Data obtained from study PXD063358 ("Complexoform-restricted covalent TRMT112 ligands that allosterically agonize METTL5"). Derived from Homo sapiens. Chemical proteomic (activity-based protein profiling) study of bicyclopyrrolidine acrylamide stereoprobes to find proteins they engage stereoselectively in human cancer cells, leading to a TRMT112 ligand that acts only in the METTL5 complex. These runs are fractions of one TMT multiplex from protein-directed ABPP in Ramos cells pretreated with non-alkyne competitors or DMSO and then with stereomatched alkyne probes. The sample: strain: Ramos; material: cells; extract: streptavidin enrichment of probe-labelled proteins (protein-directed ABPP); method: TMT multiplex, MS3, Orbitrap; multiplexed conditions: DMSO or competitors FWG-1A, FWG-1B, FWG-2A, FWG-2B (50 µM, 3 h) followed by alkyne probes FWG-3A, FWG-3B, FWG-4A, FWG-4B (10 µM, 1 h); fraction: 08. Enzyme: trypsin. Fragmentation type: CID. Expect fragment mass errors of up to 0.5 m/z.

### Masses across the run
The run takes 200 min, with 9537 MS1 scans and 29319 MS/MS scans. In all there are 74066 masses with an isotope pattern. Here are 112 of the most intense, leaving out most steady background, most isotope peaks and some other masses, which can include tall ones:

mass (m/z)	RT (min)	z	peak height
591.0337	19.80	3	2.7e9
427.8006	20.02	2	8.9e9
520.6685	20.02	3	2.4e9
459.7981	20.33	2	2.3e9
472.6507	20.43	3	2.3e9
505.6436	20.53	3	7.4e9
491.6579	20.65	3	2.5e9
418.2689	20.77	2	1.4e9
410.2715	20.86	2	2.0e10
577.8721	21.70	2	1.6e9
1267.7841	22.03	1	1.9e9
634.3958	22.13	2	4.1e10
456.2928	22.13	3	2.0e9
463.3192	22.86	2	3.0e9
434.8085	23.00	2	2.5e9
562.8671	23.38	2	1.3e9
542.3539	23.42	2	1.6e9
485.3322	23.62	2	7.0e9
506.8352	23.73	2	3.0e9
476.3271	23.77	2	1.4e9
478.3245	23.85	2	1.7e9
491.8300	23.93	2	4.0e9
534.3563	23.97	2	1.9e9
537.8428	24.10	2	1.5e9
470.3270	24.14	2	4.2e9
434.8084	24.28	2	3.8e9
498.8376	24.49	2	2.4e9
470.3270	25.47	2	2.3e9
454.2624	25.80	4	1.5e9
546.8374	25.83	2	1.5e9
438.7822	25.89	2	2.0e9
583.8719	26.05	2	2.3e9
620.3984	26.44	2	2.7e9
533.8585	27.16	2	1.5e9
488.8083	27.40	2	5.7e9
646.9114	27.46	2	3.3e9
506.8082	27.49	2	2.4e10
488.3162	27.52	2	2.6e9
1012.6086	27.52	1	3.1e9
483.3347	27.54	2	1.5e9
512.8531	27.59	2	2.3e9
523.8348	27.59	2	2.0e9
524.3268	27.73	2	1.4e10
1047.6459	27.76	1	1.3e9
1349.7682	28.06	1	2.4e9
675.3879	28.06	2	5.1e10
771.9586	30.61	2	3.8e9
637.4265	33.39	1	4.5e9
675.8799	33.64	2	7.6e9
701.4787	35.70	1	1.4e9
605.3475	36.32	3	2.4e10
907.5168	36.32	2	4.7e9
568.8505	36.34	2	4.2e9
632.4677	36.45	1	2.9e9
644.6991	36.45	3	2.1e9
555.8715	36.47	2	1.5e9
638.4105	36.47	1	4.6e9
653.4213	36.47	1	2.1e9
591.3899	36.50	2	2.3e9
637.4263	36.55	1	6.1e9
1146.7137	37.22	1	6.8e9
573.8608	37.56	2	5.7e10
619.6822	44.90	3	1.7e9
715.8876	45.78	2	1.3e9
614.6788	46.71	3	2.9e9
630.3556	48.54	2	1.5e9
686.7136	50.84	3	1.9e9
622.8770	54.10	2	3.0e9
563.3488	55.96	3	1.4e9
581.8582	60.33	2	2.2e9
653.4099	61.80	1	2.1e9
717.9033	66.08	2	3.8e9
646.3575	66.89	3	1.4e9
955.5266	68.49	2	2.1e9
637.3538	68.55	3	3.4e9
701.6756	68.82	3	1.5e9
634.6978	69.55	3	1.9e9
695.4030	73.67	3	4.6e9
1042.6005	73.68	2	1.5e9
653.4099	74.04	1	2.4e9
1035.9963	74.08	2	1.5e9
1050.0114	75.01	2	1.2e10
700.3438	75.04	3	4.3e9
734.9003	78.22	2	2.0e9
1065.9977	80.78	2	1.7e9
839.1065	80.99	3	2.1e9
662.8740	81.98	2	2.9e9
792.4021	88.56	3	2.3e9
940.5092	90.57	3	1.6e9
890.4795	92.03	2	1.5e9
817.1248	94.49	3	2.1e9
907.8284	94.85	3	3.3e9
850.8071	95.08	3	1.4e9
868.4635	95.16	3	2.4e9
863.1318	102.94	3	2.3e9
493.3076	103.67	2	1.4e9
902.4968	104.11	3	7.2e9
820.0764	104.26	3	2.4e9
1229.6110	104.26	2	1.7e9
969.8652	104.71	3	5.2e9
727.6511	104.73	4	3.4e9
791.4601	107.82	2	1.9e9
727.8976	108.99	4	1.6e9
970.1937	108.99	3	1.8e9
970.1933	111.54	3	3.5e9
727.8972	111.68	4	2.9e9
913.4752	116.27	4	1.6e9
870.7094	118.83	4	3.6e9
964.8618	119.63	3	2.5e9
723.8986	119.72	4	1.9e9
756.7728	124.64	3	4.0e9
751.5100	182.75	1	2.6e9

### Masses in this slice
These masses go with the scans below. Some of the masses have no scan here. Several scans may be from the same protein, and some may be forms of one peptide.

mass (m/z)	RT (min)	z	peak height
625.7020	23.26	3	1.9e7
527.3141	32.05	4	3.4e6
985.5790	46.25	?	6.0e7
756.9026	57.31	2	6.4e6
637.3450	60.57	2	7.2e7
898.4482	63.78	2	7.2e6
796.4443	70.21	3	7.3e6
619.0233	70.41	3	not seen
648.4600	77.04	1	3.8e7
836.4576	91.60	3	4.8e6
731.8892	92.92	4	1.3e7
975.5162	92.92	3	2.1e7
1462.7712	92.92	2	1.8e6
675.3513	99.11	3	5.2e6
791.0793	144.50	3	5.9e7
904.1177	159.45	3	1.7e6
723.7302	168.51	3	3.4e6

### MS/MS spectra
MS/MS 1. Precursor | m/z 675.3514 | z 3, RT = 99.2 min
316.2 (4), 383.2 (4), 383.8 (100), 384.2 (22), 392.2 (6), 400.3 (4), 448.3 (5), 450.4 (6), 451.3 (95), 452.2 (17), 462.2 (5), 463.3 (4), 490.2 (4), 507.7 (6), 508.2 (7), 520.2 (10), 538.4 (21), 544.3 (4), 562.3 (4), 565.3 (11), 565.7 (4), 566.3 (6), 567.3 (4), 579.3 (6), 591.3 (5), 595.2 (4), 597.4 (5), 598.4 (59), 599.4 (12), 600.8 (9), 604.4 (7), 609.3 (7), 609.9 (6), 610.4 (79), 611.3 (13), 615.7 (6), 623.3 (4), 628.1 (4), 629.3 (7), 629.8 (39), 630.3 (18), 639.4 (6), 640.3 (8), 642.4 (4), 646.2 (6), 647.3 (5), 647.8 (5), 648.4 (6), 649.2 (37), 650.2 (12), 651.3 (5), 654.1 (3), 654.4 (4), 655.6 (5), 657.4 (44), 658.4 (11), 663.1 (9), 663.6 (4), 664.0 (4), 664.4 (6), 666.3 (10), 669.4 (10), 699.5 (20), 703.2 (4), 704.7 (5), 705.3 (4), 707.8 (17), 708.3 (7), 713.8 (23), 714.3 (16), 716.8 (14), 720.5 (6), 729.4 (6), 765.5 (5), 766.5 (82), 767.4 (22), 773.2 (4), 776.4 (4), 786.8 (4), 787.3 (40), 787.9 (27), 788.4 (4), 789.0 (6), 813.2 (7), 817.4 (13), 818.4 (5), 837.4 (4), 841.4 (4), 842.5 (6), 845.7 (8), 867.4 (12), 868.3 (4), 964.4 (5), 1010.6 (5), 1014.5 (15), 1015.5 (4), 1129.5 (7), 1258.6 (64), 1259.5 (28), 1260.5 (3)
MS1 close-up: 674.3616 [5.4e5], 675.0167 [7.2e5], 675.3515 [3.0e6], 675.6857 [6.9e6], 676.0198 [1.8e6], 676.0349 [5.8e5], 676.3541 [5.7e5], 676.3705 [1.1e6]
Plausible peptides:
#1 (+304.21)-SAFPC(+57.02)FDEPAFK(+304.21) - near certain, 99%
From: Leucyl-cystinyl aminopeptidase (LNPEP, Q9UIQ6)
Peaks accounted for: 451.3 y1; 598.4 y2; 669.4 y3; 766.5 y4; 383.8 y4++; 1010.6 y6; 579.3 y7++; 707.8 y9++; 392.2 b1; 610.4 b3; 867.4 b5; 1014.5 b6; 507.7 b6++; 1129.5 b7; 565.3 b7++; 1258.6 b8; 629.8 b8++; 713.8 b10++; 787.3 b11++; 452.2 y1 isotope; 599.4 y2 isotope; 611.3 b3 isotope; 767.4 y4 isotope; 868.3 b5 isotope; 1015.5 b6 isotope; 1259.5 b8 isotope

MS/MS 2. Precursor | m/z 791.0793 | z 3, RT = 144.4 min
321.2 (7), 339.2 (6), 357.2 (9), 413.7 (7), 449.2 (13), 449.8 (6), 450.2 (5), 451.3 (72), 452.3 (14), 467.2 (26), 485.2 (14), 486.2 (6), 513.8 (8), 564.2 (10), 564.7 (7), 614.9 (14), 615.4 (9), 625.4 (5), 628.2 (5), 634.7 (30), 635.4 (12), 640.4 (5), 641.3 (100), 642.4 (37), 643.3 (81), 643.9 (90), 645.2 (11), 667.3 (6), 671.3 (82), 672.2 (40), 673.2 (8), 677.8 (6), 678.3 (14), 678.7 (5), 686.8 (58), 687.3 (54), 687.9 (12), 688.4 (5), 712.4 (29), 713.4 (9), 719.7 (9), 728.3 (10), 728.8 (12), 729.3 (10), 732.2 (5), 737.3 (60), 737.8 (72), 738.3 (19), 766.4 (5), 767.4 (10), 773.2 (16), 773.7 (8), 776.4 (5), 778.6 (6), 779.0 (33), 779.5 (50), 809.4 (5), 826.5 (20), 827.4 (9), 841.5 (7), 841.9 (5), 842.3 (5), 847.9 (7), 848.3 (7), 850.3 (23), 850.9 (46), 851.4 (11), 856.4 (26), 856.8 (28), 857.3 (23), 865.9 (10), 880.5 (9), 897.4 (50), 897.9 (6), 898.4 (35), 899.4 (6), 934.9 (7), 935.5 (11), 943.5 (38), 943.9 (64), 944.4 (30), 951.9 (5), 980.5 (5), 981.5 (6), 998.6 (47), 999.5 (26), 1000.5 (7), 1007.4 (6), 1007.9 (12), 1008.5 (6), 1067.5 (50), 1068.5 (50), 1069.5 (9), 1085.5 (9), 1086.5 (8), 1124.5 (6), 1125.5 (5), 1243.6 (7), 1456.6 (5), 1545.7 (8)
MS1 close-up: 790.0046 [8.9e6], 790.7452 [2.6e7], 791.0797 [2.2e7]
Plausible peptides:
#1 (+304.21)-AHQEQLDEM(+15.99)AELGFK(+304.21) with an M+1 precursor - very likely, 85%
From: Kinesin-like protein KIF24 (KIF24, Q5T7B8)
Peaks accounted for: 451.3 y1; 897.4 y5; 449.2 y5++; 865.9 y12++; 641.3 b3; 321.2 b3++; 564.2 b7++; 628.2 b8++; 737.8 b10++; 856.4 y12-H2O++; 1456.6 b10-NH3; 485.2 a2 or y6++; 880.5 y5-NH3 or b5-H2O; 452.3 y1 isotope; 642.4 b3 isotope

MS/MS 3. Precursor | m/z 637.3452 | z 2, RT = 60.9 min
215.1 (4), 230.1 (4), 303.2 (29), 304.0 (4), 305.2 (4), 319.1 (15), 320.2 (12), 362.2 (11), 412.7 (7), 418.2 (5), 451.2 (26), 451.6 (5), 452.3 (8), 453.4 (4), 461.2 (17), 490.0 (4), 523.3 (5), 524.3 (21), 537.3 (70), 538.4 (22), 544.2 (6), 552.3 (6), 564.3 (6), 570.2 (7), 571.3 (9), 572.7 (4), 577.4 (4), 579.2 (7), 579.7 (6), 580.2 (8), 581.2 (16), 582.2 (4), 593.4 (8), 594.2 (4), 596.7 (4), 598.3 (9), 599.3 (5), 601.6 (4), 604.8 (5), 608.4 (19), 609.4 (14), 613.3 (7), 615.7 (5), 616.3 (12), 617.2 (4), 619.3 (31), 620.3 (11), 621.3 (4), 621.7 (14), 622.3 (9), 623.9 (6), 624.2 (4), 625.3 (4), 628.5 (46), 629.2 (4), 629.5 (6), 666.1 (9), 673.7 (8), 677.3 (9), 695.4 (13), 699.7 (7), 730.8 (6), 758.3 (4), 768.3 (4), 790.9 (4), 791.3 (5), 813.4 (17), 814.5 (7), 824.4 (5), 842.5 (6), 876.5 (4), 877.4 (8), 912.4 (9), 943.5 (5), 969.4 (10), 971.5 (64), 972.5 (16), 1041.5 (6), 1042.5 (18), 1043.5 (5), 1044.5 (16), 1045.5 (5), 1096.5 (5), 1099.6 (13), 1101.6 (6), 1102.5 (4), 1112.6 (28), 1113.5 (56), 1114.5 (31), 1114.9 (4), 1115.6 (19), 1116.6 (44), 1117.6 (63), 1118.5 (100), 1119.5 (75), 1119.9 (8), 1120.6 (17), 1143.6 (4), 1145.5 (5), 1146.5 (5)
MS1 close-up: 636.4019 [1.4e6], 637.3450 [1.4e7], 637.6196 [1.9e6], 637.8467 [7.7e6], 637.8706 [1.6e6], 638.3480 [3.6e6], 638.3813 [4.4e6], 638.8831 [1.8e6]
Plausible peptides:
#1 (+304.21)-GVFSFEAGR - near certain, 99%
From: Docking protein 3 (DOK3, Q7L591)
Peaks accounted for: 303.2 y3; 579.2 y5; 813.4 y7; 912.4 y8; 362.2 b1; 461.2 b2; 608.4 b3; 695.4 b4; 842.5 b5; 971.5 b6; 1042.5 b7; 1099.6 b8; 215.1 y2-NH3; 677.3 b4-H2O; 824.4 b5-H2O; 943.5 a6; 628.5 precursor-H2O++; 972.5 b6 isotope; 1043.5 b7 isotope

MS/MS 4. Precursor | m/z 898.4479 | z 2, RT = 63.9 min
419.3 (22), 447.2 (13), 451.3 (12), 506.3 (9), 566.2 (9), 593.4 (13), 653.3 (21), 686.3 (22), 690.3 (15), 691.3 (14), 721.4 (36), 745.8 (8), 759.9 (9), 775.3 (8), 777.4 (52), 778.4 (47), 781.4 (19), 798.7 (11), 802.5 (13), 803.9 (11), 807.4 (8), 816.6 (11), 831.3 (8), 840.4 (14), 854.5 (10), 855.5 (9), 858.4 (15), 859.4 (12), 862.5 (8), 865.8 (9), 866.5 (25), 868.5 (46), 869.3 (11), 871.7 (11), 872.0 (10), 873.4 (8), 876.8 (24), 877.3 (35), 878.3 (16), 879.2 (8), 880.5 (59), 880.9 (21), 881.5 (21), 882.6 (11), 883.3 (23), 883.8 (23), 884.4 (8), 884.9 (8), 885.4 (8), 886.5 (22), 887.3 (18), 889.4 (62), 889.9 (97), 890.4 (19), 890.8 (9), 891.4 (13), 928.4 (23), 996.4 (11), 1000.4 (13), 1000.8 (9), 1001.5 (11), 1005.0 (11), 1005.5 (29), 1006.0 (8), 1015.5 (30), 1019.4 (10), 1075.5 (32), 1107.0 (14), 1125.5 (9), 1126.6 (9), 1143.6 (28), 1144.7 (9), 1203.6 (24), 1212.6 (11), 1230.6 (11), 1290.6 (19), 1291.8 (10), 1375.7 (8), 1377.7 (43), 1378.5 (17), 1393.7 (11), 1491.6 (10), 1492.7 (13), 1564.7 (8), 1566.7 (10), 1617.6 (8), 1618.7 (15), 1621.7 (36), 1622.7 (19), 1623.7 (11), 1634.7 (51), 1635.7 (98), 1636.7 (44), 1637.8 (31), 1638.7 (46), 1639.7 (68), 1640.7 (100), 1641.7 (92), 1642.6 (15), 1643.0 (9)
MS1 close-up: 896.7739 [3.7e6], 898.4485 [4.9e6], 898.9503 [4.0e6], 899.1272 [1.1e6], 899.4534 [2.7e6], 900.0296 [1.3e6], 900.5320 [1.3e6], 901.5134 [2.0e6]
Plausible peptides:
#1 (+304.21)-NSSQFFQSYVER - near certain, 99%
From: Cytoskeleton-associated protein 5 (CKAP5, Q14008)
Peaks accounted for: 566.2 y4; 653.3 y5; 781.4 y6; 928.4 y7; 1075.5 y8; 1203.6 y9; 1290.6 y10; 1377.7 y11; 419.3 b1; 506.3 b2; 593.4 b3; 721.4 b4; 868.5 b5; 1015.5 b6; 1143.6 b7; 1230.6 b8; 1393.7 b9; 1492.7 b10; 1621.7 b11; 1125.5 b7-H2O; 1126.6 b7-NH3; 1212.6 b8-H2O; 1375.7 b9-H2O; 840.4 a5; 889.9 precursor-H2O++; 869.3 b5 isotope; 1144.7 b7 isotope; 1291.8 y10 isotope; 1378.5 y11 isotope; 1622.7 b11 isotope

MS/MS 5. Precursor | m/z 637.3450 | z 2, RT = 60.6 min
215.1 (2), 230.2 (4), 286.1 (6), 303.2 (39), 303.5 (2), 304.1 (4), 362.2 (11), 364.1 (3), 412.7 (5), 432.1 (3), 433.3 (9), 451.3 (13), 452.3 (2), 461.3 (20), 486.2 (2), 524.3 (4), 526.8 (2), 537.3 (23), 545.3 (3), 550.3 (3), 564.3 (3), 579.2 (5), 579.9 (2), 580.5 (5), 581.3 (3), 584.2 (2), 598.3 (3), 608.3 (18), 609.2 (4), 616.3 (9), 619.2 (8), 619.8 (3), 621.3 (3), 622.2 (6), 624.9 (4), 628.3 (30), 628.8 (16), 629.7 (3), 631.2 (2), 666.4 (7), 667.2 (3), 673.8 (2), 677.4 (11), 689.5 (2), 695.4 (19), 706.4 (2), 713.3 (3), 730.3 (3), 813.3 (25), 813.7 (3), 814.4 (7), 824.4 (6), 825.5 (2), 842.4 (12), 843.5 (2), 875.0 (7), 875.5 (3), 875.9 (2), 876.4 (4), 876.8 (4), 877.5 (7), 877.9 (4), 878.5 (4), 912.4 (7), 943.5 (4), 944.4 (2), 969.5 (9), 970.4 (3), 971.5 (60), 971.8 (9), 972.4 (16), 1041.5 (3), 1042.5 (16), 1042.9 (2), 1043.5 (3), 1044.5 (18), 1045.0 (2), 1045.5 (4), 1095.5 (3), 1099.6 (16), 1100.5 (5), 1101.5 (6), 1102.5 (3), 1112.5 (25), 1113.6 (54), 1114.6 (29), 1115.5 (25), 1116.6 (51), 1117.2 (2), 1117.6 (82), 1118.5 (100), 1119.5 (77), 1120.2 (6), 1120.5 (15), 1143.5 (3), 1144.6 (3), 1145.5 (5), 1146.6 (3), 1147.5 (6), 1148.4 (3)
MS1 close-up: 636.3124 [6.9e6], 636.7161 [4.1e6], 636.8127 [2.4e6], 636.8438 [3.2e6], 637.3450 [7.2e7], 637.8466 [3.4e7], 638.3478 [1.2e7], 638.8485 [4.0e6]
The same precursor as scan 3 and at about the same time. Shared peaks include that scan's b5, b6, b7, b8, y3, y5, y7 and y8.
Plausible peptides:
#1 (+304.21)-GVFSFEAGR - near certain, 99%
From: Docking protein 3 (DOK3, Q7L591)
Peaks accounted for: 303.2 y3; 432.1 y4; 579.2 y5; 666.4 y6; 813.3 y7; 912.4 y8; 362.2 b1; 461.3 b2; 608.3 b3; 695.4 b4; 842.4 b5; 971.5 b6; 1042.5 b7; 1099.6 b8; 215.1 y2-NH3; 286.1 y3-NH3; 677.4 b4-H2O; 824.4 b5-H2O; 433.3 a2; 943.5 a6; 628.3 precursor-H2O++; 609.2 b3 isotope; 667.2 y6 isotope; 825.5 b5-H2O isotope; 843.5 b5 isotope; 1100.5 b8 isotope

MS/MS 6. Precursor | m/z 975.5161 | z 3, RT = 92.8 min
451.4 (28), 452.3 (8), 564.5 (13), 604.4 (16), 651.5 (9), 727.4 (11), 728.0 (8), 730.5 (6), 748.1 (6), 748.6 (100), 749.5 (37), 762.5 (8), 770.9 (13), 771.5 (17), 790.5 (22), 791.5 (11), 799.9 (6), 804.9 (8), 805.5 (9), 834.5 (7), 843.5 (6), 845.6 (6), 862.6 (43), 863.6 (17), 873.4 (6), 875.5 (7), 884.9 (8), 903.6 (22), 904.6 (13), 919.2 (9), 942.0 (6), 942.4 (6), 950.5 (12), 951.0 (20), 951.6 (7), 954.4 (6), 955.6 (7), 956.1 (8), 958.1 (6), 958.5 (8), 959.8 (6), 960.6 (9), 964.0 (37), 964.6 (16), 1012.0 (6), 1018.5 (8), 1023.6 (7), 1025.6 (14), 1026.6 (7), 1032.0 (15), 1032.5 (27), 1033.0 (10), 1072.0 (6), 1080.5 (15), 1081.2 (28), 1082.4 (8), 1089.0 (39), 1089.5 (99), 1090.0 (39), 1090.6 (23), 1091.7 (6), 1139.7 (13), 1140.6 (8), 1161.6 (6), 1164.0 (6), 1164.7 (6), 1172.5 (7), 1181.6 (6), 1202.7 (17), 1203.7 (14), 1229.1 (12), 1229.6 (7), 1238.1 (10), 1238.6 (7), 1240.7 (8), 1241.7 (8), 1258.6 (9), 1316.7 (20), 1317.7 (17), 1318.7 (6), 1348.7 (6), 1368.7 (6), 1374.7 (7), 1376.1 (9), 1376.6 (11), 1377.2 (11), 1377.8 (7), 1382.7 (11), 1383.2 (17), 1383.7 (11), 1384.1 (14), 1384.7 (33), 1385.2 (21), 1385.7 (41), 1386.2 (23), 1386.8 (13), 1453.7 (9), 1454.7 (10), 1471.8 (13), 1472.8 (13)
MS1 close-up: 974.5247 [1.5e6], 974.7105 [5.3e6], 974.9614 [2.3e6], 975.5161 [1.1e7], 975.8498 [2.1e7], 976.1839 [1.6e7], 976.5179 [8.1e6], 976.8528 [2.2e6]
Plausible peptides:
#1 (+304.21)-GLEWIGEINHSGSTNYNPSLK(+304.21) - near certain, 99%
From: Immunoglobulin heavy variable 4-34 (IGHV4-34, P06331)
Peaks accounted for: 451.4 y1; 564.5 y2; 651.5 y3; 748.6 y4; 862.6 y5; 1025.6 y6; 1139.7 y7; 1240.7 y8; 1384.7 y10; 1471.8 y11; 804.9 y12++; 604.4 b3; 790.5 b4; 903.6 b5; 960.6 b6; 1202.7 b8; 1316.7 b9; 1453.7 b10; 770.9 b11++; 950.5 b15++; 1032.0 b16++; 1089.0 b17++; 1238.1 b20++; 730.5 y4-H2O; 845.6 y5-NH3; 727.4 b10++ or y11-H2O++; 452.3 y1 isotope; 749.5 y4 isotope; 791.5 b4 isotope; 863.6 y5 isotope; 904.6 b5 isotope; 1026.6 y6 isotope; 1140.6 y7 isotope; 1203.7 b8 isotope; 1241.7 y8 isotope; 1317.7 b9 isotope; 1472.8 y11 isotope

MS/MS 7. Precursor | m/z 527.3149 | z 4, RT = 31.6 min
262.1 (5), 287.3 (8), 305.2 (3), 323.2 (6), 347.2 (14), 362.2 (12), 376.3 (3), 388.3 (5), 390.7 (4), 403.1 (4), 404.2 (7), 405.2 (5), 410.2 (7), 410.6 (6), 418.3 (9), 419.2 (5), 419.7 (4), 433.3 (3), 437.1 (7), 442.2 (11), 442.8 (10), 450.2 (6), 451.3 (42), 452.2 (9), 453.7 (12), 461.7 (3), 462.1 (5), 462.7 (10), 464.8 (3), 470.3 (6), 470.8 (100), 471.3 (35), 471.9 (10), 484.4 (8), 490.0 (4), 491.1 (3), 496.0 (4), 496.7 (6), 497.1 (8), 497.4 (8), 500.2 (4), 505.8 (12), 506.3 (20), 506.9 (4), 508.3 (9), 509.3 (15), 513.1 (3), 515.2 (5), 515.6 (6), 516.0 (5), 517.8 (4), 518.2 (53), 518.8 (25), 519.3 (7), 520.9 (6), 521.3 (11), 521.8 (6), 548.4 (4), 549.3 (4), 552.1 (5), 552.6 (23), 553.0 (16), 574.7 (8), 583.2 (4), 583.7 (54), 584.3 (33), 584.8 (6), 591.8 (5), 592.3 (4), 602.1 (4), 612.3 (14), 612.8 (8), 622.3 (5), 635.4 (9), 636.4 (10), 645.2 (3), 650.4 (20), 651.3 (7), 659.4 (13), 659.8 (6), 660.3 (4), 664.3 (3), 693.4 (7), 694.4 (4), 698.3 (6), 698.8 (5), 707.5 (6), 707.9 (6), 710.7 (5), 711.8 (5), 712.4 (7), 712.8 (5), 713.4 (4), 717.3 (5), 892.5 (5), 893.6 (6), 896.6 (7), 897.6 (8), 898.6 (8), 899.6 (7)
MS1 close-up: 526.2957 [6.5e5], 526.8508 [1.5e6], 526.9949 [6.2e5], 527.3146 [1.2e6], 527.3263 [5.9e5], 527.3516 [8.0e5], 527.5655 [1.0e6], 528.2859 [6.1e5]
Plausible peptides:
#1 (+304.21)-AM(+15.99)VASGSELGK(+304.21)K(+304.21) - near certain, 99%
From: Adenylate kinase 2, mitochondrial (AK2, P54819)
Peaks accounted for: 451.3 y1; 470.8 y3++; 635.4 y6++; 376.3 b1; 622.3 b3; 693.4 b4; 462.7 b7++; 583.7 b9++; 612.3 b10++; 453.7 b7-H2O++; 518.2 b8-H2O++; 452.2 y1 isotope; 694.4 b4 isotope

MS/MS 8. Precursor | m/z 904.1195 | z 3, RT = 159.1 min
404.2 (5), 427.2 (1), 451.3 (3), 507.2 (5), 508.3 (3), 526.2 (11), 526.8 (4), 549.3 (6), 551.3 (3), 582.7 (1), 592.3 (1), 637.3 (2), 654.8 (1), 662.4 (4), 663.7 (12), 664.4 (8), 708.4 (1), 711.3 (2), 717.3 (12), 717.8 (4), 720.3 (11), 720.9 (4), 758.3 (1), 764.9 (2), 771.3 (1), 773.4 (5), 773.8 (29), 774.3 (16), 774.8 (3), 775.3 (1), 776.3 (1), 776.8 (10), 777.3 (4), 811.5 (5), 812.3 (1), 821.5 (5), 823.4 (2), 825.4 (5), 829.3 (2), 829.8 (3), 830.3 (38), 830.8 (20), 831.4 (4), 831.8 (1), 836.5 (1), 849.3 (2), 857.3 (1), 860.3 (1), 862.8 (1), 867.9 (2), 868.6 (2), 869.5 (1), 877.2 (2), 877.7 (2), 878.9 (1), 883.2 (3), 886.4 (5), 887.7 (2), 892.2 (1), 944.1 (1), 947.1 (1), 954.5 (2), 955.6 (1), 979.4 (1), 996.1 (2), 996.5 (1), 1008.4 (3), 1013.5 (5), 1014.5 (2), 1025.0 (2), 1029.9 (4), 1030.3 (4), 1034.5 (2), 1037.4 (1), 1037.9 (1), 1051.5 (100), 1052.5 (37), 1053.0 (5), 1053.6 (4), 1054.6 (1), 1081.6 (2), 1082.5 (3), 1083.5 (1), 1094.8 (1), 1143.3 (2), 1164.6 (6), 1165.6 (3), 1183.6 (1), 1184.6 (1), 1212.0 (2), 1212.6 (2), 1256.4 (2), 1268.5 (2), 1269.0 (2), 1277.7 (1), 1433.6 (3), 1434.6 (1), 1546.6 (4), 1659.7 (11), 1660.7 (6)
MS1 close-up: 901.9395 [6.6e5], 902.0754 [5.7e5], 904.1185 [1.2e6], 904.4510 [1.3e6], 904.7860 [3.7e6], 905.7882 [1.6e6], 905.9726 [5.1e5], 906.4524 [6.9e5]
Plausible peptides: unidentified

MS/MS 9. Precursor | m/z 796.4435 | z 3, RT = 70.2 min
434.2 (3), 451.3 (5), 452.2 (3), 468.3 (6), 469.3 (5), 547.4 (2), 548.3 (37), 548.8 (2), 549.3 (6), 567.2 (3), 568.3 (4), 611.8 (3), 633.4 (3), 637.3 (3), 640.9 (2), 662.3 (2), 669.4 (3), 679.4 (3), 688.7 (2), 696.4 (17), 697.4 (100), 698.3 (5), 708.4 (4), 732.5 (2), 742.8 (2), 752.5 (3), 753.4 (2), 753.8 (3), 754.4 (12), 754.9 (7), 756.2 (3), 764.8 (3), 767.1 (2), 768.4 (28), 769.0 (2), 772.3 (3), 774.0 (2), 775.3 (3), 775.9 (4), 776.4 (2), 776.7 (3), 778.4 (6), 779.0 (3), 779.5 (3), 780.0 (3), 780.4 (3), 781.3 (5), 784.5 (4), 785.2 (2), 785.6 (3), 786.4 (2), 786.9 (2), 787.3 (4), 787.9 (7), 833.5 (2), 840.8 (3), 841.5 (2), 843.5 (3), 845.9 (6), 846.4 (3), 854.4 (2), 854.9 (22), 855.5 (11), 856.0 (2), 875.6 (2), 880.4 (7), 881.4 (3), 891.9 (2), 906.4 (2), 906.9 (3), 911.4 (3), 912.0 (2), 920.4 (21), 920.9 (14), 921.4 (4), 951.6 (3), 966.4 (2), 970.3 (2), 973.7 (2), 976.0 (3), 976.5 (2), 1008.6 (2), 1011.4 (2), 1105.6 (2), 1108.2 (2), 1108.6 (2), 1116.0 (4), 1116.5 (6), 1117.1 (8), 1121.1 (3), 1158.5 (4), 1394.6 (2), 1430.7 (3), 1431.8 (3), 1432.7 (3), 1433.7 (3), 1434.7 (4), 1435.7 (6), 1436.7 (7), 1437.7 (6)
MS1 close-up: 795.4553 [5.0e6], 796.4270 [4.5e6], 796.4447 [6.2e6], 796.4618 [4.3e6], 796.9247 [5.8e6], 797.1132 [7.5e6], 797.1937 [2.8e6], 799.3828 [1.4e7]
Plausible peptides:
#1 (+304.21)-IIRDEQYTALSNMPK(+304.21) - likely, 75%
From: Leucyl-cystinyl aminopeptidase (LNPEP, Q9UIQ6), if the peptide is right
Peaks accounted for: 451.3 y1; 548.3 y2; 679.4 y3; 880.4 y5; 1394.6 b9; 697.4 b9++; 754.4 b10++; 854.9 b12++; 920.9 b13++; 881.4 y5 isotope

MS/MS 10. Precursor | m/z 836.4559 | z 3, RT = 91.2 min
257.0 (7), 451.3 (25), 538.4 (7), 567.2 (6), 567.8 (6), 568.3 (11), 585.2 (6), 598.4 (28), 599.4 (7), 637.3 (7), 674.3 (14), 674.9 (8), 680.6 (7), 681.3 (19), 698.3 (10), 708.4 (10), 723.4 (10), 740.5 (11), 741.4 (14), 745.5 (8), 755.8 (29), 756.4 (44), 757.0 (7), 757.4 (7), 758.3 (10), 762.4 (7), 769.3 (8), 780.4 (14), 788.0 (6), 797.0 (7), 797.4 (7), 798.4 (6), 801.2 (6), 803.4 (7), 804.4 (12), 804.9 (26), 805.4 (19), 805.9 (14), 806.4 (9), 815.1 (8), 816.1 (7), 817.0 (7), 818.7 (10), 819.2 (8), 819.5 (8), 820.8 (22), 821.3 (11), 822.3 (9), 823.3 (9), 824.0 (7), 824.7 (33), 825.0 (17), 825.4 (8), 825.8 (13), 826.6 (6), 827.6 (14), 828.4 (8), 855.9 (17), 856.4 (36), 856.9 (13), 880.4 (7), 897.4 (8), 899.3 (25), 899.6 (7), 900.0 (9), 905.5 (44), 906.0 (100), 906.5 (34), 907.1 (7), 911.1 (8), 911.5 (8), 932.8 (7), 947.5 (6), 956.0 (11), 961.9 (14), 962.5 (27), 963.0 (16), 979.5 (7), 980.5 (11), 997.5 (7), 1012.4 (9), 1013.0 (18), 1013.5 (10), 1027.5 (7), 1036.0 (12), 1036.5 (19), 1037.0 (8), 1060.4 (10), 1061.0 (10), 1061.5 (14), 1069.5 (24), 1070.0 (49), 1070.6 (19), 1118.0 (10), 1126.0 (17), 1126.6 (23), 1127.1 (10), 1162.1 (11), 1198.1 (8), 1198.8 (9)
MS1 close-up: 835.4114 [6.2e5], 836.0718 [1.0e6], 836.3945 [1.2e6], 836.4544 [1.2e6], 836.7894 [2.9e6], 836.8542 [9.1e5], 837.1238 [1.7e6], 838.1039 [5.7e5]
Plausible peptides:
#1 NAALNTIVTVYNVHGDQVFK(+304.21) - near certain, 99%
From: Cytoskeleton-associated protein 5 (CKAP5, Q14008)
Peaks accounted for: 451.3 y1; 598.4 y2; 825.4 y4; 567.8 y7++; 805.4 y11++; 856.4 y12++; 905.5 y13++; 962.5 y14++; 1013.0 y15++; 1070.0 y16++; 1126.6 y17++; 1162.1 y18++; 257.0 b3; 585.2 b6; 698.3 b7; 797.4 b8; 956.0 b18++; 567.2 b6-H2O; 681.3 b7-NH3; 780.4 b8-NH3; 755.8 y10++ or b14++; 599.4 y2 isotope

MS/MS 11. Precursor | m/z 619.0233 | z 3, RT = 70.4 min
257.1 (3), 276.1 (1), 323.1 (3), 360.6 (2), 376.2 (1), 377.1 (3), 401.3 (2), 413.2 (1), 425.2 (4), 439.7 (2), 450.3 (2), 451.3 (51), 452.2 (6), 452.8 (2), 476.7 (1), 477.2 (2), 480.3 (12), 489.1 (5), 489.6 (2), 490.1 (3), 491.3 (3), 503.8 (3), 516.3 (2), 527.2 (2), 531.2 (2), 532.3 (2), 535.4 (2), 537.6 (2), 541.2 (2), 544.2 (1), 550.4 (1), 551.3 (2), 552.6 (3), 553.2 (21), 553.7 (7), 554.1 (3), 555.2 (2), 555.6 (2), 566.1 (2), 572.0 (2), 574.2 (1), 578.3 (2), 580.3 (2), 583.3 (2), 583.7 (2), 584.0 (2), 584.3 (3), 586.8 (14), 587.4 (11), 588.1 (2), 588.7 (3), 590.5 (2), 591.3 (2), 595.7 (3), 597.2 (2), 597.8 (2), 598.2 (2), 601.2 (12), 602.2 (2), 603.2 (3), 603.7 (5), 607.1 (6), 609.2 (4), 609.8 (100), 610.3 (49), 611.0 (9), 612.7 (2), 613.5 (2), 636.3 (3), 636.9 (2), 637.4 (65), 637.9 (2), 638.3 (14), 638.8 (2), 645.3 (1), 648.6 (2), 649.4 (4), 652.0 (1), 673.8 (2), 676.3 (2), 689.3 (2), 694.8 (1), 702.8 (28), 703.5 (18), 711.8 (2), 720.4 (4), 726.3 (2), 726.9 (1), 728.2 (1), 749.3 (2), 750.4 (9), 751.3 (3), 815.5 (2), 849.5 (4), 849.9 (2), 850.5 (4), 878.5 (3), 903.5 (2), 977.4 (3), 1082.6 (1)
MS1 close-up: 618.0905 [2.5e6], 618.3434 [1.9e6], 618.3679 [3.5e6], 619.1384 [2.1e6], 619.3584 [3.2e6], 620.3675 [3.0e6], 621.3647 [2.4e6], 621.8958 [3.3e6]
Plausible peptides:
#1 (+304.21)-SVSAAEQQLWK(+304.21) - near certain, 99%
From: Erythroid differentiation-related factor 1 (EDRF1, Q3B7T1)
Peaks accounted for: 451.3 y1; 637.4 y2; 750.4 y3; 878.5 y4; 503.8 y5++; 649.4 b4; 720.4 b5; 849.5 b6; 425.2 b6++; 977.4 b7; 553.2 b8++; 609.8 b9++; 702.8 b10++; 480.3 b7-H2O++; 601.2 b9-H2O++ or b9-NH3++; 452.2 y1 isotope; 751.3 y3 isotope

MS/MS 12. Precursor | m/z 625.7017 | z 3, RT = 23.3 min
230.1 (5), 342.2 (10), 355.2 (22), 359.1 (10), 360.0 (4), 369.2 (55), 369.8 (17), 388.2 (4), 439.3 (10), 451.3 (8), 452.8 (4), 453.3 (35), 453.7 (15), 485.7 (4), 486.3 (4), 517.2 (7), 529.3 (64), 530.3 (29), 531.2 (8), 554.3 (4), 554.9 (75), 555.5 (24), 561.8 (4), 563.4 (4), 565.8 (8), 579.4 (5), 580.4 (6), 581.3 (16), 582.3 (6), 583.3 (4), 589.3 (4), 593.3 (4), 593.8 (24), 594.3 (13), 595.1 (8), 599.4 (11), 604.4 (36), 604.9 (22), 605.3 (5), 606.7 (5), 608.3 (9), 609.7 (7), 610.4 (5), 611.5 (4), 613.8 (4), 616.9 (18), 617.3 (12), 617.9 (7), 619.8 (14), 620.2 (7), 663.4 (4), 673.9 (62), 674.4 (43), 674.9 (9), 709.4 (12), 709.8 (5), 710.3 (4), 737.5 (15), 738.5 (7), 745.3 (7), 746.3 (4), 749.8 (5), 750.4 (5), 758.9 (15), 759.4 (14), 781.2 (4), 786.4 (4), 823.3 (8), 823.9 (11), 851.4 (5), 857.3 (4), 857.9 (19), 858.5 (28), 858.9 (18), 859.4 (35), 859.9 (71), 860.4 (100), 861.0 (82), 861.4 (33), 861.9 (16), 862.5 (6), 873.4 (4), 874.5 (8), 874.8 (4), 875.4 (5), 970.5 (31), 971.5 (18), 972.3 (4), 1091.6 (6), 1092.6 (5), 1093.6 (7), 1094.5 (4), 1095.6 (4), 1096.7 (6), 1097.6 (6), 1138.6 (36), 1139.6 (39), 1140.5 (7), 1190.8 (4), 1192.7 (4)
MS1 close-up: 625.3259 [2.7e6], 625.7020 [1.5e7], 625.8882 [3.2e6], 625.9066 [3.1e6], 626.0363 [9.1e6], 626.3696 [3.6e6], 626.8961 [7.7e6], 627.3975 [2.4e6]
Plausible peptides:
#1 (+304.21)-K(+304.21)PAPGATDAVPSR - near certain, 99%
From: RNA polymerase II elongation factor ELL (ELL, P55199)
Peaks accounted for: 359.1 y3; 529.3 y5; 745.3 y7; 873.4 y9; 970.5 y10; 1138.6 y12; 737.5 b1; 369.2 b1++; 453.3 b3++; 616.9 b7++; 673.9 b8++; 758.9 b10++; 342.2 y3-NH3; 709.4 b9++ or a1; 619.8 precursor-H2O+++; 530.3 y5 isotope; 738.5 b1 isotope; 746.3 y7 isotope; 971.5 y10 isotope

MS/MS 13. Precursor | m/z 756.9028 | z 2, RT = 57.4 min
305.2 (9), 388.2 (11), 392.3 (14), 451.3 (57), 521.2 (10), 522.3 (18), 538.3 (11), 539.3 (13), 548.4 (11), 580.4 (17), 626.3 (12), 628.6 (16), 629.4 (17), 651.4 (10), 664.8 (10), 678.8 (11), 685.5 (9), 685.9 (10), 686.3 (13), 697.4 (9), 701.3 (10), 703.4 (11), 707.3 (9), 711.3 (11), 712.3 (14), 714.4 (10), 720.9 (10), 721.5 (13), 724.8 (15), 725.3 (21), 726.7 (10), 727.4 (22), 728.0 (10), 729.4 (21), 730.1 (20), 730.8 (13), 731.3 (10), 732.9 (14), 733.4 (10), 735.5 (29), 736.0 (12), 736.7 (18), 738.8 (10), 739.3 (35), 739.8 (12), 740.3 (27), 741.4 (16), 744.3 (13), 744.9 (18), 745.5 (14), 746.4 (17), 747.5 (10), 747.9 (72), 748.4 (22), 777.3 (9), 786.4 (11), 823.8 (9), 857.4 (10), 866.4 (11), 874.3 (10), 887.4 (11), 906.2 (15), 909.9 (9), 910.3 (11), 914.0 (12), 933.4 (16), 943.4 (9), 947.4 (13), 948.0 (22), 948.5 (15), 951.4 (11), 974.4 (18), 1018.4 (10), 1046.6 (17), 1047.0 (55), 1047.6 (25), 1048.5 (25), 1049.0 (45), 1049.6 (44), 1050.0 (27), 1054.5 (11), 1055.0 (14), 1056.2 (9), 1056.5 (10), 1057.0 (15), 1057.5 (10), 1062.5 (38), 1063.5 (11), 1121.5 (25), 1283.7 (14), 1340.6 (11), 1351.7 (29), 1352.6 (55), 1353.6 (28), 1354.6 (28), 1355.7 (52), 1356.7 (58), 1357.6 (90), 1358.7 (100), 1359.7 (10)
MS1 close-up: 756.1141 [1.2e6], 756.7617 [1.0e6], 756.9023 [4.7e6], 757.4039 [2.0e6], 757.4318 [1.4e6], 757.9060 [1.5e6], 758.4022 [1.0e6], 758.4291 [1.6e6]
Plausible peptides:
#1 (+304.21)-SFSC(+57.02)FEK(+304.21) - very likely, 90%
From: Erythroid differentiation-related factor 1 (EDRF1, Q3B7T1)
Peaks accounted for: 451.3 y1; 580.4 y2; 727.4 y3; 887.4 y4; 974.4 y5; 1121.5 y6; 392.3 b1; 539.3 b2; 626.3 b3; 786.4 b4; 933.4 b5; 1062.5 b6; 521.2 b2-H2O; 747.9 precursor-H2O++; 1063.5 b6 isotope

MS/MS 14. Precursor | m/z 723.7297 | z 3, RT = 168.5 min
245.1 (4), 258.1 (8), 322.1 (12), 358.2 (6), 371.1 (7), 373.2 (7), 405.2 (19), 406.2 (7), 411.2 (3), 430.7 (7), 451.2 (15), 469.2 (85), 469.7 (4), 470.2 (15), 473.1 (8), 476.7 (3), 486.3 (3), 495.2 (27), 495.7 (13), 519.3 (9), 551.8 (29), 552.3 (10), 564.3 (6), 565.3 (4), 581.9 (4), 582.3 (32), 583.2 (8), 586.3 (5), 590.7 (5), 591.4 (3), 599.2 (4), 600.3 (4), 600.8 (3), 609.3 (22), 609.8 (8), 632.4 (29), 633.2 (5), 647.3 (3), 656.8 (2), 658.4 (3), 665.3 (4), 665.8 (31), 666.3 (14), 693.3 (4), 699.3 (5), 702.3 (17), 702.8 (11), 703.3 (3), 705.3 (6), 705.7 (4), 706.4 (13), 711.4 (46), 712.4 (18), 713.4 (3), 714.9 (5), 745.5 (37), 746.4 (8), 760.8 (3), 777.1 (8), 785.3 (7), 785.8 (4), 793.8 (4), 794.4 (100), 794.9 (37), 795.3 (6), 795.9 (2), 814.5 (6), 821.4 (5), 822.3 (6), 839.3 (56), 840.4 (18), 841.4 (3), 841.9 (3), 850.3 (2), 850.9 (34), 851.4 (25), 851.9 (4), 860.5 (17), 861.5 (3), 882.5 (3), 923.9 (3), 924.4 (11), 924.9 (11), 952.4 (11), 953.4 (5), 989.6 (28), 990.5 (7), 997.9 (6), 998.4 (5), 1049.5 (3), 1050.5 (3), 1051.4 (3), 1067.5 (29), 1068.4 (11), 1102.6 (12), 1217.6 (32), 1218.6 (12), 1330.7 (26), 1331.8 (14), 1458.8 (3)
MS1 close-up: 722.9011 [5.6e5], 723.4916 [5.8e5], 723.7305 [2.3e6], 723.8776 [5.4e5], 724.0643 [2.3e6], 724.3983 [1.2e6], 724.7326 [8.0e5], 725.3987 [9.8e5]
Plausible peptides:
#1 (+304.21)-TLLLDELDIQELFM(+15.99)R - near certain, 99%
From: Erythroid differentiation-related factor 1 (EDRF1, Q3B7T1)
Peaks accounted for: 322.1 y2; 469.2 y3; 582.3 y4; 711.4 y5; 839.3 y6; 952.4 y7; 476.7 y7++; 1067.5 y8; 882.5 y14++; 519.3 b2; 632.4 b3; 745.5 b4; 860.5 b5; 989.6 b6; 495.2 b6++; 1102.6 b7; 551.8 b7++; 1217.6 b8; 609.3 b8++; 1330.7 b9; 665.8 b9++; 1458.8 b10; 794.4 b11++; 850.9 b12++; 924.9 b13++; 451.2 y3-H2O; 693.3 y5-H2O; 821.4 y6-H2O; 822.3 y6-NH3; 1049.5 y8-H2O; 1050.5 y8-NH3; 583.2 y4 isotope; 633.2 b3 isotope; 712.4 y5 isotope; 746.4 b4 isotope; 840.4 y6 isotope; 861.5 b5 isotope; 953.4 y7 isotope; 990.5 b6 isotope; 1051.4 y8-NH3 isotope; 1068.4 y8 isotope; 1218.6 b8 isotope; 1331.8 b9 isotope

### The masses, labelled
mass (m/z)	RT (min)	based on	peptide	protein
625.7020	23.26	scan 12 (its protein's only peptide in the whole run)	(+304.21)-K(+304.21)PAPGATDAVPSR	ELL (rests on one peptide)
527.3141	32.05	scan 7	(+304.21)-AM(+15.99)VASGSELGK(+304.21)K(+304.21)	AK2
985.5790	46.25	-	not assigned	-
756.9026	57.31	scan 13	(+304.21)-SFSC(+57.02)FEK(+304.21)	EDRF1
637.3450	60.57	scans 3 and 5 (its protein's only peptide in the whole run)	(+304.21)-GVFSFEAGR	DOK3 (rests on one peptide)
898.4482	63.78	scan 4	(+304.21)-NSSQFFQSYVER	CKAP5
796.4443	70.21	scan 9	(+304.21)-IIRDEQYTALSNMPK(+304.21) (uncertain)	LNPEP, if the peptide is right
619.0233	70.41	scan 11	(+304.21)-SVSAAEQQLWK(+304.21)	EDRF1
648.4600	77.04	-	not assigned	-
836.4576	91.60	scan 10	NAALNTIVTVYNVHGDQVFK(+304.21)	CKAP5
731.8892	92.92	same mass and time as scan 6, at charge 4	(+304.21)-GLEWIGEINHSGSTNYNPSLK(+304.21)	IGHV4-34
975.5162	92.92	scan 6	(+304.21)-GLEWIGEINHSGSTNYNPSLK(+304.21)	IGHV4-34
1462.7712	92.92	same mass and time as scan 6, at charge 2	(+304.21)-GLEWIGEINHSGSTNYNPSLK(+304.21)	IGHV4-34
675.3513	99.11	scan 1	(+304.21)-SAFPC(+57.02)FDEPAFK(+304.21)	LNPEP
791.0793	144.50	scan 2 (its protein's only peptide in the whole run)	(+304.21)-AHQEQLDEM(+15.99)AELGFK(+304.21) with an M+1 precursor	KIF24 (rests on one peptide)
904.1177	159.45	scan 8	not assigned	-
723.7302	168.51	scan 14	(+304.21)-TLLLDELDIQELFM(+15.99)R	EDRF1

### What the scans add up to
- Scans 4 and 10: 2 peptides of Cytoskeleton-associated protein 5 (CKAP5, Q14008). These scans cover residues 1384-1403 and 1871-1882 of its 2032 residues.
- Scans 11, 13 and 14: 3 peptides of Erythroid differentiation-related factor 1 (EDRF1, Q3B7T1). These scans cover residues 153-167, 867-877 and 879-885 of its 1238 residues.